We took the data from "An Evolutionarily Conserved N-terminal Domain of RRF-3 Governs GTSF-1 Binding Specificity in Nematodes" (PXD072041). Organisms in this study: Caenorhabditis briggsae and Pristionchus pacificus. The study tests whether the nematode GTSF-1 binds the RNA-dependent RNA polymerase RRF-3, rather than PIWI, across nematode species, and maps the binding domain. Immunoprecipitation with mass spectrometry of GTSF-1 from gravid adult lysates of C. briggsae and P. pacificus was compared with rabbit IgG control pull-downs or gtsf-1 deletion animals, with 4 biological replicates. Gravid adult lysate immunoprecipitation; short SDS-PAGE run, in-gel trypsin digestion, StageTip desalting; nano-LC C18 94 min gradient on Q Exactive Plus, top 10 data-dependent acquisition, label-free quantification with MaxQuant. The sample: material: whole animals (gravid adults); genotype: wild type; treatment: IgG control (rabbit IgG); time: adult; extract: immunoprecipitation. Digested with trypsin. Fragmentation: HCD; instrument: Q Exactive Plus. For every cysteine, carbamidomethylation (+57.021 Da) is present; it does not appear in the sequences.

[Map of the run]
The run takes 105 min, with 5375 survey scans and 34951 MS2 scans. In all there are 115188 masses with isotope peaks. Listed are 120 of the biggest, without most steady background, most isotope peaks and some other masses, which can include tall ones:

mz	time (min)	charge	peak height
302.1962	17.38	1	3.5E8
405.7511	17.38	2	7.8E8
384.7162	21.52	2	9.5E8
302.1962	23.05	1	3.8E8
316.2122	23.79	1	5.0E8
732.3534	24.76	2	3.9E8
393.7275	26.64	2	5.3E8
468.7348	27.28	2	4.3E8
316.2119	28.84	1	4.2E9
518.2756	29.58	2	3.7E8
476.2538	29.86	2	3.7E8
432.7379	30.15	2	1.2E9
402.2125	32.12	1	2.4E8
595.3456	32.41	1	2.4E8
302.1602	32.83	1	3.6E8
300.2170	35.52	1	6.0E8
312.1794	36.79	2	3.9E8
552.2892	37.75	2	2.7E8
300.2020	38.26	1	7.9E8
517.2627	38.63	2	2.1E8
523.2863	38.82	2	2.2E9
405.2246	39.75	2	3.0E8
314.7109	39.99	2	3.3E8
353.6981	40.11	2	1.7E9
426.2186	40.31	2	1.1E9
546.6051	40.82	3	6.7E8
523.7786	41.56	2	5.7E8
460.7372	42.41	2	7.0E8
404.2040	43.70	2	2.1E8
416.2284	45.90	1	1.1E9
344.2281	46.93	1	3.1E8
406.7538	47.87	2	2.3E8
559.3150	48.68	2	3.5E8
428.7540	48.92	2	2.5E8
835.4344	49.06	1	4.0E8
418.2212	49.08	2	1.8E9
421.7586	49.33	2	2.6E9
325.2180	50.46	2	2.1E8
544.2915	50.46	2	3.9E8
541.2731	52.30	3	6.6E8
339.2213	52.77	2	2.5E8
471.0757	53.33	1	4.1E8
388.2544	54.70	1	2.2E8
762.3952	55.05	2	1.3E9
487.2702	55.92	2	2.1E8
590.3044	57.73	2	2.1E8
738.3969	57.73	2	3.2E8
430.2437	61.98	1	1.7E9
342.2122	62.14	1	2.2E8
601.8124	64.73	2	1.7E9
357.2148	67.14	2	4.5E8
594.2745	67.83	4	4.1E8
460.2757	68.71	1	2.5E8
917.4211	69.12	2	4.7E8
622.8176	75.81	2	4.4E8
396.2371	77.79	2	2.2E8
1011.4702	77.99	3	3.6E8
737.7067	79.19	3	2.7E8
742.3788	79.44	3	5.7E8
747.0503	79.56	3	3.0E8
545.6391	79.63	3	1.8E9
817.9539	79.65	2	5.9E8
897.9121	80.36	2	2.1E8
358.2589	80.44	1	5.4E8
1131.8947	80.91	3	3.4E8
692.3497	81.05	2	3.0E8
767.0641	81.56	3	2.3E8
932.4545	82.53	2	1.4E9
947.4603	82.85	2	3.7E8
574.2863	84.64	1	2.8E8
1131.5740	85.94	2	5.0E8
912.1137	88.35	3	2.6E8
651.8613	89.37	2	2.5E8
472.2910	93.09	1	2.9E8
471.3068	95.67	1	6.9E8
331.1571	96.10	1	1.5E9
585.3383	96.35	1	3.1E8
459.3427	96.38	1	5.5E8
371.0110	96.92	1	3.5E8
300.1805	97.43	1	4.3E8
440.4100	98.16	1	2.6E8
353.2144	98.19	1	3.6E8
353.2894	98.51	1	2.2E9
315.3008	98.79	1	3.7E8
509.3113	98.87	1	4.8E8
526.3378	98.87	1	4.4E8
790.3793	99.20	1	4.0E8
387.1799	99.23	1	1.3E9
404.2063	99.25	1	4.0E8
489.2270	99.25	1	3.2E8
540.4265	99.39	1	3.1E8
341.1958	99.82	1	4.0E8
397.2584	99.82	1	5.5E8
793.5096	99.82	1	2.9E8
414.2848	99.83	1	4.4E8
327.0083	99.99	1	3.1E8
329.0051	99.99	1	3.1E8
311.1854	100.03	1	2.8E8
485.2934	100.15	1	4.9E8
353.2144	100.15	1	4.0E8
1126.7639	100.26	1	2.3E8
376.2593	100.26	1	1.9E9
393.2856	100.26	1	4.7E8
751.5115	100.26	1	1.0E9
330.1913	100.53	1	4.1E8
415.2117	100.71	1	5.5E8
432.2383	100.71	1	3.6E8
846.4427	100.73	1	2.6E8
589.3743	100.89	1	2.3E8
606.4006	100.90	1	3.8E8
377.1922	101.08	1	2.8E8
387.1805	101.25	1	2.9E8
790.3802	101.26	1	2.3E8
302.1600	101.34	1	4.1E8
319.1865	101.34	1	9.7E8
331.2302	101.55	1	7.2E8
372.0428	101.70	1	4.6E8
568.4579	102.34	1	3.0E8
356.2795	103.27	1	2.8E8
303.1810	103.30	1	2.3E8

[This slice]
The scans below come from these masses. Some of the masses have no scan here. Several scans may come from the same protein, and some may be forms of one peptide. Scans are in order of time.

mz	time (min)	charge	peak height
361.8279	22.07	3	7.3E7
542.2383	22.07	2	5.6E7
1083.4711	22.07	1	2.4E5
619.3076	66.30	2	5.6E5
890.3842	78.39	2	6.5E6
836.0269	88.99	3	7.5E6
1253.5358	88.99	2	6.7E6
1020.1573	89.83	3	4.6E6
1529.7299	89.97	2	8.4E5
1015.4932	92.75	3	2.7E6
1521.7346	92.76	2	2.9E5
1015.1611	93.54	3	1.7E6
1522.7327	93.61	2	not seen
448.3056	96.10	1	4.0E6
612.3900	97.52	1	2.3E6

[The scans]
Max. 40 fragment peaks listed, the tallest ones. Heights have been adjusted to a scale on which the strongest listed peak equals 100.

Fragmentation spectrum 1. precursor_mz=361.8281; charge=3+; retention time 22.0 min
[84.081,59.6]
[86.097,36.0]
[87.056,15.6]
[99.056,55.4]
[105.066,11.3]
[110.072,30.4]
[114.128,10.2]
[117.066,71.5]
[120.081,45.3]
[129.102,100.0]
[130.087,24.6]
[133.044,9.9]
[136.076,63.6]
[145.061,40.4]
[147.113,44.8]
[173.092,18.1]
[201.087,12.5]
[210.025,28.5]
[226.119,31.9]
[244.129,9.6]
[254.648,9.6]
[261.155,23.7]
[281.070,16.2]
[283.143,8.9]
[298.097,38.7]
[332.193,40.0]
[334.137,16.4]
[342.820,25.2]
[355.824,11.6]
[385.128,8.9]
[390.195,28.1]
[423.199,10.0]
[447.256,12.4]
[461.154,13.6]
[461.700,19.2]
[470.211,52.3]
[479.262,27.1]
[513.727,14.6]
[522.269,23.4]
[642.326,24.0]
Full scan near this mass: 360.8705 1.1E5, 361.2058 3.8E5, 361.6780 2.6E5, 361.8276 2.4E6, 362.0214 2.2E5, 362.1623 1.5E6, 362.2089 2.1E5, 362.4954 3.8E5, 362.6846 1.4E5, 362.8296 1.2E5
Peptide call: GSCHYFANK
Chance of being right: 99%
Source protein: Let-2 (WBGene00107315, A0A2A6C679, Pristionchus pacificus)
Fragment annotation: {"Imm-K-NH3": 84.081, "Imm-N": 87.056, "Imm-H": 110.072, "a2": 117.066, "Imm-F": 120.081, "y1-H2O": 129.102, "y1-NH3": 130.087, "Imm-C(cam)": 133.044, "Imm-Y": 136.076, "b2": 145.061, "y1": 147.113, "y2-NH3": 244.129, "y2": 261.155, "internal-CH": 298.097, "y3": 332.193, "y8 3+": 342.820, "precursor-H2O 3+": 355.824, "internal-SCH": 385.128, "y6 2+": 390.195, "y7-NH3 2+": 461.700, "y7 2+": 470.211, "y4": 479.262, "y8 2+": 513.727, "y5": 642.326}

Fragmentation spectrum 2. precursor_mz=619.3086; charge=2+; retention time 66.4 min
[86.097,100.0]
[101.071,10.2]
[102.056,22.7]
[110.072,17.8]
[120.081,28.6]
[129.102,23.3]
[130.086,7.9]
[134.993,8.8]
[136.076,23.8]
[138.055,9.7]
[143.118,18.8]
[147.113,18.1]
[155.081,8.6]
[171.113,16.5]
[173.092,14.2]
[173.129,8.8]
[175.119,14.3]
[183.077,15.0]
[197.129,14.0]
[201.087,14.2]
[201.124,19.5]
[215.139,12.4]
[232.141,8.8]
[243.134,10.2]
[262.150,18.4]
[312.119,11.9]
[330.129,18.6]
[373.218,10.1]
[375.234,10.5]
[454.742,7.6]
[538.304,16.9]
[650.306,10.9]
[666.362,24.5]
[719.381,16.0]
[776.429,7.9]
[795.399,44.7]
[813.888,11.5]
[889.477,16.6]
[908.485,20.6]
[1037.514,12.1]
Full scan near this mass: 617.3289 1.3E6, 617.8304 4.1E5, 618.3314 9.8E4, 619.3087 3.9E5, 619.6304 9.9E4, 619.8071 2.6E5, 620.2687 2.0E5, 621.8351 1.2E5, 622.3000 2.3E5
Peptide call: EAEIEQYISR
Chance of being right: 99%
Source protein: Let-2 (WBGene00107315, A0A2A6C679, Pristionchus pacificus)
Fragment annotation: {"Imm-L/I": 86.097, "Imm-Q": 101.071, "a1": 102.056, "Imm-Y": 136.076, "a2": 173.092, "internal-IS-CO": 173.129, "y1": 175.119, "b2-H2O": 183.077, "b2": 201.087, "internal-IS": 201.124, "internal-EI-CO": 215.139, "internal-EI": 243.134, "y2": 262.150, "b3-H2O": 312.119, "b3": 330.129, "y3": 375.234, "y7 2+": 454.742, "y4": 538.304, "y5": 666.362, "y6": 795.399, "y7": 908.485, "y8": 1037.514}

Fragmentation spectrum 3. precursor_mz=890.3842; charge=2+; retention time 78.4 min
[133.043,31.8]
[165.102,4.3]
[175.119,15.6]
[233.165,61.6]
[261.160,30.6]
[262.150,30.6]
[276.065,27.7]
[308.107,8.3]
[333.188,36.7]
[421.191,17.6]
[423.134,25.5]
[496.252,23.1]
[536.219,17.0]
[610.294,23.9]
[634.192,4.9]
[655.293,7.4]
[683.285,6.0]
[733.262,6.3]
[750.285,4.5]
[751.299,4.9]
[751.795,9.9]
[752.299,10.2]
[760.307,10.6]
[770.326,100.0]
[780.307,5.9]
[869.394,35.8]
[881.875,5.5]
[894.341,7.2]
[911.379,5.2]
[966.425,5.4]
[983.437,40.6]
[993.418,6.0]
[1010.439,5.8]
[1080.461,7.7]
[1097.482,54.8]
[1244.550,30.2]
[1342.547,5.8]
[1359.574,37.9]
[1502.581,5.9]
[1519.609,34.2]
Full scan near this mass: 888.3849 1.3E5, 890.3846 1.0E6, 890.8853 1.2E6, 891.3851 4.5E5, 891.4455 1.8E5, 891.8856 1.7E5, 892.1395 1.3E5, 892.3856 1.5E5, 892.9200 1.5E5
Peptide call: LFCDFNNVCNYASR
Chance of being right: 99%
Source protein: Let-2 (WBGene00107315, A0A2A6C679, Pristionchus pacificus)
Fragment annotation: {"Imm-C(cam)": 133.043, "y1": 175.119, "a2": 233.165, "b2": 261.160, "y2": 262.150, "internal-CD": 276.065, "internal-FC": 308.107, "y3": 333.188, "b3": 421.191, "internal-FCD": 423.134, "y4": 496.252, "b4": 536.219, "y5": 610.294, "a5": 655.293, "b5": 683.285, "y12-H2O 2+": 751.299, "y12-NH3 2+": 751.795, "y12-NH3 2+ M+1": 752.299, "y12 2+": 760.307, "y6": 770.326, "b6-NH3": 780.307, "y7": 869.394, "precursor-NH3 2+": 881.875, "b7-NH3": 894.341, "b7": 911.379, "y8": 983.437, "b8-NH3": 993.418, "b8": 1010.439, "y9-NH3": 1080.461, "y9": 1097.482, "y10": 1244.550, "y11-NH3": 1342.547, "y11": 1359.574, "y12-NH3": 1502.581, "y12": 1519.609}

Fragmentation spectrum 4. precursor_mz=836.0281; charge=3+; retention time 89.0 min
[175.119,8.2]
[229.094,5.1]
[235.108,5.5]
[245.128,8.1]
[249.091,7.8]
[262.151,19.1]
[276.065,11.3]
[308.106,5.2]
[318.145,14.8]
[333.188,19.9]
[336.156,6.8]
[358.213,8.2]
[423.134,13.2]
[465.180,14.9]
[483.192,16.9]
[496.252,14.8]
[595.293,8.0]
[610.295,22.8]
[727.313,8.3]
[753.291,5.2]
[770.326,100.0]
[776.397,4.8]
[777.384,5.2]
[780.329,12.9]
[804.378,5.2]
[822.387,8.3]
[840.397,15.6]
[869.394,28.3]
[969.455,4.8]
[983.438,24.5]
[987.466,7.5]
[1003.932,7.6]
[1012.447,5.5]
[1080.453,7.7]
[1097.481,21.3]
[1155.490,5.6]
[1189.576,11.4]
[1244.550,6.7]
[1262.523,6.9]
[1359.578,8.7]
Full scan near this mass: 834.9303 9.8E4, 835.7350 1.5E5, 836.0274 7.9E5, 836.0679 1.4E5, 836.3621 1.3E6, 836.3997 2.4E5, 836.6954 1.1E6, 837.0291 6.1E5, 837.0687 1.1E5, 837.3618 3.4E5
Relative to scan 3, the neutral mass is about 726.31 Da heavier. Recurring here: scan 3's y4, y5, y6, y7, y8, y9, y10 and y11. Moved by the same mass: that scan's b2 to 987.466 (b8 here), b4 to 1262.523 (b10 here).
Peptide call: FSTM[+15.9949]PFLFCDFNNVCNYASR
Chance of being right: 99%
Source protein: Let-2 (WBGene00107315, A0A2A6C679, Pristionchus pacificus)
Fragment annotation: {"y1": 175.119, "internal-NN": 229.094, "b2": 235.108, "y2-NH3": 245.128, "internal-TM[+15.9949]": 249.091, "y2": 262.151, "internal-CD": 276.065, "internal-FC": 308.106, "b3-H2O": 318.145, "y3": 333.188, "b3": 336.156, "internal-PFL": 358.213, "internal-FCD": 423.134, "b4-H2O": 465.180, "b4": 483.192, "y4": 496.252, "y5": 610.295, "b6": 727.313, "y6": 770.326, "b7-CH4SO": 776.397, "b7-H2O": 822.387, "b7": 840.397, "y7": 869.394, "b8-H2O": 969.455, "y8": 983.438, "b8": 987.466, "y16-NH3 2+": 1003.932, "y16 2+": 1012.447, "y9-NH3": 1080.453, "y9": 1097.481, "y10": 1244.550, "b10": 1262.523, "y11": 1359.578}

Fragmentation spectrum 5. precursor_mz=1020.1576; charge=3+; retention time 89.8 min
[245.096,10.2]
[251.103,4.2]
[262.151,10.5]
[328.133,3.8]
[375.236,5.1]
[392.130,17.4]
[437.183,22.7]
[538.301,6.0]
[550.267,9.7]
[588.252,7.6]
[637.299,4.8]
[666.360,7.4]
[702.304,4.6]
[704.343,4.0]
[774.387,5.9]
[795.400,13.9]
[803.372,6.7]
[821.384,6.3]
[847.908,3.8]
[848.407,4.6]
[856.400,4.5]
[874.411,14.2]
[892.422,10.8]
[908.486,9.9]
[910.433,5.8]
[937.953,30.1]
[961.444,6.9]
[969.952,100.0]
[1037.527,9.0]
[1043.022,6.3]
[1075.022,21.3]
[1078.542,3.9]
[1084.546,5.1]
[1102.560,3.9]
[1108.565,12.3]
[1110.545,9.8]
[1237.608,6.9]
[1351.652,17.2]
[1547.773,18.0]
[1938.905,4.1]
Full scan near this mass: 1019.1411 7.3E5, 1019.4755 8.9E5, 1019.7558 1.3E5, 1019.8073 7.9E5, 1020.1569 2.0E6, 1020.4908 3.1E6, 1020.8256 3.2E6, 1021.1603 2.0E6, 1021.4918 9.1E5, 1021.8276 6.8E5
Relative to scan 2, the neutral mass is about 1820.85 Da heavier. Shared peaks include that scan's y2, y3, y4, y5, y6, y7 and y8.
Peptide call: SYWLSTTAPIPM[+15.9949]M[+15.9949]PVNEAEIEQYISR
Chance of being right: 99%
Source protein: Let-2 (WBGene00107315, A0A2A6C679, Pristionchus pacificus)
Fragment annotation: {"internal-PM[+15.9949]": 245.096, "b2": 251.103, "y2": 262.151, "y3": 375.236, "internal-PM[+15.9949]M[+15.9949]": 392.130, "b3": 437.183, "y4": 538.301, "b4": 550.267, "internal-PM[+15.9949]M[+15.9949]PV": 588.252, "b5": 637.299, "y5": 666.360, "y13 2+": 774.387, "y6": 795.400, "b7-H2O": 821.384, "y14 2+": 847.908, "y14 2+ M+1": 848.407, "b8-H2O": 892.422, "y7": 908.486, "b8": 910.433, "y16-CH4SO 2+": 937.953, "y16-NH3 2+": 961.444, "y16 2+": 969.952, "y8": 1037.527, "y18-CH4SO 2+": 1043.022, "y18 2+": 1075.022, "y19-CH4SO 2+": 1078.542, "b10-H2O": 1102.560, "y9": 1108.565, "y19 2+": 1110.545, "y10": 1237.608, "y11": 1351.652, "y13": 1547.773, "y16": 1938.905}

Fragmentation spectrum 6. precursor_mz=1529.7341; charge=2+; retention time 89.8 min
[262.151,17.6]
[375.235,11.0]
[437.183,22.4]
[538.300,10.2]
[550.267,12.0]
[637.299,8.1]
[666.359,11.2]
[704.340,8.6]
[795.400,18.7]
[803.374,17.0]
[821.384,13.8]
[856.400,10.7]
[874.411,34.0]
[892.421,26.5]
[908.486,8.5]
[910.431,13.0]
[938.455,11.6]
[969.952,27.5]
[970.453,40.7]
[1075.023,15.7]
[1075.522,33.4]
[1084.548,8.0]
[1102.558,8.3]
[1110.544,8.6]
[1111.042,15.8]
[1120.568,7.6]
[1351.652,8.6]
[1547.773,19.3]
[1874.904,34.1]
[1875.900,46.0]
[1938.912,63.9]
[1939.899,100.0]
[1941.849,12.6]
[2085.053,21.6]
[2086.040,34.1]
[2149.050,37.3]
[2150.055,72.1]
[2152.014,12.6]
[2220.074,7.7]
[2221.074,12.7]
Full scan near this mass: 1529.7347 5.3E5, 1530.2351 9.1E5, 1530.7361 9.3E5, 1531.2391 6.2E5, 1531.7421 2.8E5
Same neutral mass as scan 5, at another charge and at about the same time. Shared peaks include that scan's y6, y7, y11, y13, y16, y16 2+, y18 2+ and y19 2+.
Peptide call: SYWLSTTAPIPM[+15.9949]M[+15.9949]PVNEAEIEQYISR
Chance of being right: 99%
Source protein: Let-2 (WBGene00107315, A0A2A6C679, Pristionchus pacificus)
Fragment annotation: {"y2": 262.151, "y3": 375.235, "b3": 437.183, "y4": 538.300, "b4": 550.267, "b5": 637.299, "y5": 666.359, "y6": 795.400, "b7-H2O": 821.384, "b8-H2O": 892.421, "y7": 908.486, "b8": 910.431, "y16 2+": 969.952, "y16 2+ M+1": 970.453, "y18 2+": 1075.023, "y18 2+ M+1": 1075.522, "b10-H2O": 1102.558, "y19 2+": 1110.544, "y19 2+ M+1": 1111.042, "b10": 1120.568, "y11": 1351.652, "y13": 1547.773, "y16-CH4SO": 1874.904, "y16-CH4SO M+1": 1875.900, "y16": 1938.912, "y16 M+1": 1939.899, "y18": 2149.050, "y18 M+1": 2150.055, "y19": 2220.074, "y19 M+1": 2221.074}

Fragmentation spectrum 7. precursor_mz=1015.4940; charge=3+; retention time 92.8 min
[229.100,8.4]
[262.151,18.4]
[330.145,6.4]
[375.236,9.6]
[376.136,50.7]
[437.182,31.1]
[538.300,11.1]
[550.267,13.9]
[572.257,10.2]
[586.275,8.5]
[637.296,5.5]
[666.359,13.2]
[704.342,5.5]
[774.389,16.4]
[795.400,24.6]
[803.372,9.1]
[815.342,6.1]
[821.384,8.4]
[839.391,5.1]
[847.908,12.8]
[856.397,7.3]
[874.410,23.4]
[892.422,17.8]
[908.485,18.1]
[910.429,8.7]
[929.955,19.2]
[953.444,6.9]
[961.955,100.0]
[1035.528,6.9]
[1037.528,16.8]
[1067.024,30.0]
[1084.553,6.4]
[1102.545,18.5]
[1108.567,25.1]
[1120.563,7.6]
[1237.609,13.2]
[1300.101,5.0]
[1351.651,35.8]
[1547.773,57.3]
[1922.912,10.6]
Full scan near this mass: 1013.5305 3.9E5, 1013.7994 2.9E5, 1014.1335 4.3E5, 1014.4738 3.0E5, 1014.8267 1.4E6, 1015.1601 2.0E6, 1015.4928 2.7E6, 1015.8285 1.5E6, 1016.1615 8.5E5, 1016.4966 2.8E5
Peptide call: SYWLSTTAPIPMM[+15.9949]PVNEAEIEQYISR at M+2
Chance of being right: 85%
Lower-ranked matches: SYWLSTTAPIPM[+15.9949]MPVNEAEIEQYISR at M+2 (confidence 5%); SYWLSTTAPIP[+15.9949]MMPVNEAEIEQYISR at M+2 (confidence 5%)
Source protein: Let-2 (WBGene00107315, A0A2A6C679, Pristionchus pacificus)
Fragment annotation for the first candidate: {"internal-PM": 229.100, "y2": 262.151, "y3": 375.236, "internal-PMM[+15.9949]": 376.136, "b3": 437.182, "y4": 538.300, "b4": 550.267, "internal-PMM[+15.9949]PV": 572.257, "internal-PIPMM[+15.9949]": 586.275, "b5": 637.296, "y5": 666.359, "y13 2+": 774.389, "y6": 795.400, "b7-H2O": 821.384, "b7": 839.391, "y14 2+": 847.908, "b8-H2O": 892.422, "y7": 908.485, "b8": 910.429, "y16-CH4SO 2+": 929.955, "y16-NH3 2+": 953.444, "y16 2+": 961.955, "y8": 1037.528, "y18 2+": 1067.024, "y19 2+": 1102.545, "y9": 1108.567, "b10": 1120.563, "y10": 1237.609, "y11": 1351.651, "y13": 1547.773, "y16": 1922.912}

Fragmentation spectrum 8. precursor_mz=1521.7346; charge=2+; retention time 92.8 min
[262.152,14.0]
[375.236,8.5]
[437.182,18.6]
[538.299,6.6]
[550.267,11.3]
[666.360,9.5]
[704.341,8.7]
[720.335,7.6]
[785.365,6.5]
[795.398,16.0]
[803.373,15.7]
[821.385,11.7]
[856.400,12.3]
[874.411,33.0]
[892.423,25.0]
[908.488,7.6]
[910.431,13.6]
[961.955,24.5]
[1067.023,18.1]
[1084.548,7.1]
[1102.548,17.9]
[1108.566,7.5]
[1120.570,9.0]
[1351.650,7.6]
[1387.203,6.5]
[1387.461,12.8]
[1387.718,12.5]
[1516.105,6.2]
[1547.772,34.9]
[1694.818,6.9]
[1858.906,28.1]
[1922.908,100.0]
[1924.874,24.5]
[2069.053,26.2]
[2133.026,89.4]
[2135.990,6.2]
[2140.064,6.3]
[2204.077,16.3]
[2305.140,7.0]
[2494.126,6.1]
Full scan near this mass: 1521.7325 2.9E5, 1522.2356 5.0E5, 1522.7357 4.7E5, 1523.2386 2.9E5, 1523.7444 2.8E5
Compared with scan 5, this peptide measures about 16.00 Da lighter. The peaks in common include scan 5's y3, y4, y5, y6, y7, y9, y11 and y13. Shifted by that mass, divided by the ion's charge: scan 5's y16 to 1922.908, y16 2+ to 961.955, y18 2+ to 1067.023, y19 2+ to 1102.548.
Peptide call: SYWLSTTAPIPMM[+15.9949]PVNEAEIEQYISR
Chance of being right: 90%
Lower-ranked matches: SYWLSTTAPIPM[+15.9949]MPVNEAEIEQYISR (confidence 5%)
Source protein: Let-2 (WBGene00107315, A0A2A6C679, Pristionchus pacificus)
Fragment annotation for the first candidate: {"y2": 262.152, "y3": 375.236, "b3": 437.182, "y4": 538.299, "b4": 550.267, "y5": 666.360, "b6-H2O": 720.335, "y6": 795.398, "b7-H2O": 821.385, "b8-H2O": 892.423, "y7": 908.488, "b8": 910.431, "y16 2+": 961.955, "y18 2+": 1067.023, "y19 2+": 1102.548, "y9": 1108.566, "b10": 1120.570, "y11": 1351.650, "y13": 1547.772, "y14": 1694.818, "y16-CH4SO": 1858.906, "y16": 1922.908, "y18-CH4SO": 2069.053, "y18": 2133.026, "y19": 2204.077, "y20": 2305.140}

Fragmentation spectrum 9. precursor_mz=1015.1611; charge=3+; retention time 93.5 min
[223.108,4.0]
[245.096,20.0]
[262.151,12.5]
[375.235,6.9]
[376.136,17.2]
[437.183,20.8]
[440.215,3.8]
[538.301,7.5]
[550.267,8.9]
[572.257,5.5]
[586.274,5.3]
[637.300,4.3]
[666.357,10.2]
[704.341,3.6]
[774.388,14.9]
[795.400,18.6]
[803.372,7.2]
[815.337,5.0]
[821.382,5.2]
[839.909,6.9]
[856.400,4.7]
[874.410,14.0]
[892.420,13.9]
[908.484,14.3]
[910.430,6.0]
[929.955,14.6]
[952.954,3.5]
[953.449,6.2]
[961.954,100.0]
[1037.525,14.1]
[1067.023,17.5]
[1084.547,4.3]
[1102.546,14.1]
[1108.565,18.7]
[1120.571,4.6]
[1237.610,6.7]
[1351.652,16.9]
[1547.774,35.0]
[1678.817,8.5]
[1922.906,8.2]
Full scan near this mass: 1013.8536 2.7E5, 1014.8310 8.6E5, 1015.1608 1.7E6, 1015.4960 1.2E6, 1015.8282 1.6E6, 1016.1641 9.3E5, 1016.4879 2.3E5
Peptide call: SYWLSTTAPIP[+15.9949]MMPVNEAEIEQYISR at M+1
Chance of being right: 60%
Lower-ranked matches: SYWLSTTAPIPM[+15.9949]MPVNEAEIEQYISR at M+1 (confidence 40%)
Source protein: Let-2 (WBGene00107315, A0A2A6C679, Pristionchus pacificus)
Fragment annotation for the first candidate: {"a2": 223.108, "internal-P[+15.9949]M": 245.096, "y2": 262.151, "y3": 375.235, "internal-P[+15.9949]MM": 376.136, "b3": 437.183, "internal-PVNE": 440.215, "y4": 538.301, "b4": 550.267, "internal-P[+15.9949]MMPV": 572.257, "internal-PIP[+15.9949]MM": 586.274, "b5": 637.300, "y5": 666.357, "y13 2+": 774.388, "y6": 795.400, "b7-H2O": 821.382, "y14 2+": 839.909, "b8-H2O": 892.420, "y7": 908.484, "b8": 910.430, "y16-H2O 2+": 952.954, "y16-NH3 2+": 953.449, "y16 2+": 961.954, "y8": 1037.525, "y18 2+": 1067.023, "y19 2+": 1102.546, "y9": 1108.565, "b10": 1120.571, "y10": 1237.610, "y11": 1351.652, "y13": 1547.774, "y14": 1678.817, "y16": 1922.906}

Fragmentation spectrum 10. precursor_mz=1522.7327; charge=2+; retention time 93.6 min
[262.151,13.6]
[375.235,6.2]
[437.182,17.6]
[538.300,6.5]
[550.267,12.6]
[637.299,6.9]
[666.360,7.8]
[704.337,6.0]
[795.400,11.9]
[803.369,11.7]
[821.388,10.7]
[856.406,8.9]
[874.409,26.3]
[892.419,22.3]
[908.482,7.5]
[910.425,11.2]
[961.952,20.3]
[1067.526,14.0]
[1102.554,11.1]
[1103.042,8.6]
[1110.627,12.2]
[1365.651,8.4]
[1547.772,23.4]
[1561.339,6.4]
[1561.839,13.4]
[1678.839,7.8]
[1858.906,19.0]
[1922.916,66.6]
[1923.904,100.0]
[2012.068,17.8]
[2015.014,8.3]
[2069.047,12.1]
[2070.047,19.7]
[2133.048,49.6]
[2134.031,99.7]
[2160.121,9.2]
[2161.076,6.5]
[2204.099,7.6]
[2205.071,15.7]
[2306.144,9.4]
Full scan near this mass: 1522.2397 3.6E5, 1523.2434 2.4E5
Peptide call: SYWLSTTAPIPM[+15.9949]MPVNEAEIEQYISR at M+2
Chance of being right: 60%
Lower-ranked matches: SYWLSTTAPIPMM[+15.9949]PVNEAEIEQYISR at M+2 (confidence 20%); SYWLSTTAPIP[+15.9949]MMPVNEAEIEQYISR at M+2 (confidence 15%)
Source protein: Let-2 (WBGene00107315, A0A2A6C679, Pristionchus pacificus)
Fragment annotation for the first candidate: {"y2": 262.151, "y3": 375.235, "b3": 437.182, "y4": 538.300, "b4": 550.267, "b5": 637.299, "y5": 666.360, "y6": 795.400, "b7-H2O": 821.388, "b8-H2O": 892.419, "y7": 908.482, "b8": 910.425, "y16 2+": 961.952, "y19 2+": 1102.554, "y13": 1547.772, "y14": 1678.839, "y16-CH4SO": 1858.906, "y16": 1922.916, "y16 M+1": 1923.904, "y18-CH4SO": 2069.047, "y18-CH4SO M+1": 2070.047, "y18": 2133.048, "y19": 2204.099}

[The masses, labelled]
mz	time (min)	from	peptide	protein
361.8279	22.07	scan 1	GSCHYFANK	Let-2 (A0A2A6C679)
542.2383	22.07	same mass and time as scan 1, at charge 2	GSCHYFANK	Let-2 (A0A2A6C679)
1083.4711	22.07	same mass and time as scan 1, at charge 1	GSCHYFANK	Let-2 (A0A2A6C679)
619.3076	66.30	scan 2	EAEIEQYISR	Let-2 (A0A2A6C679)
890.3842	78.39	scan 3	LFCDFNNVCNYASR	Let-2 (A0A2A6C679)
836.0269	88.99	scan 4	FSTM[+15.9949]PFLFCDFNNVCNYASR	Let-2 (A0A2A6C679)
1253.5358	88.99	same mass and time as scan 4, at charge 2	FSTM[+15.9949]PFLFCDFNNVCNYASR	Let-2 (A0A2A6C679)
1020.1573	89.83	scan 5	SYWLSTTAPIPM[+15.9949]M[+15.9949]PVNEAEIEQYISR	Let-2 (A0A2A6C679)
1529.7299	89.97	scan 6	SYWLSTTAPIPM[+15.9949]M[+15.9949]PVNEAEIEQYISR	Let-2 (A0A2A6C679)
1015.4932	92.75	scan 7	SYWLSTTAPIPMM[+15.9949]PVNEAEIEQYISR at M+2 (site uncertain)	Let-2 (A0A2A6C679)
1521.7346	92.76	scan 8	SYWLSTTAPIPMM[+15.9949]PVNEAEIEQYISR (site uncertain)	Let-2 (A0A2A6C679)
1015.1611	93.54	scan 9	SYWLSTTAPIP[+15.9949]MMPVNEAEIEQYISR at M+1 (site uncertain)	Let-2 (A0A2A6C679)
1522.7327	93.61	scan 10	SYWLSTTAPIPM[+15.9949]MPVNEAEIEQYISR at M+2 (site uncertain)	Let-2 (A0A2A6C679)
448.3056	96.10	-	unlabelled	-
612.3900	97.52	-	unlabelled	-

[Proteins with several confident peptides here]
- Scans 1, 2, 3, 4, 5, 6, 7, 8, 9 and 10: 5 peptides of Let-2 (WBGene00107315, A0A2A6C679, Pristionchus pacificus). These scans cover residues 1579-1598, 1602-1627 and 1701-1709 of its 1754 residues.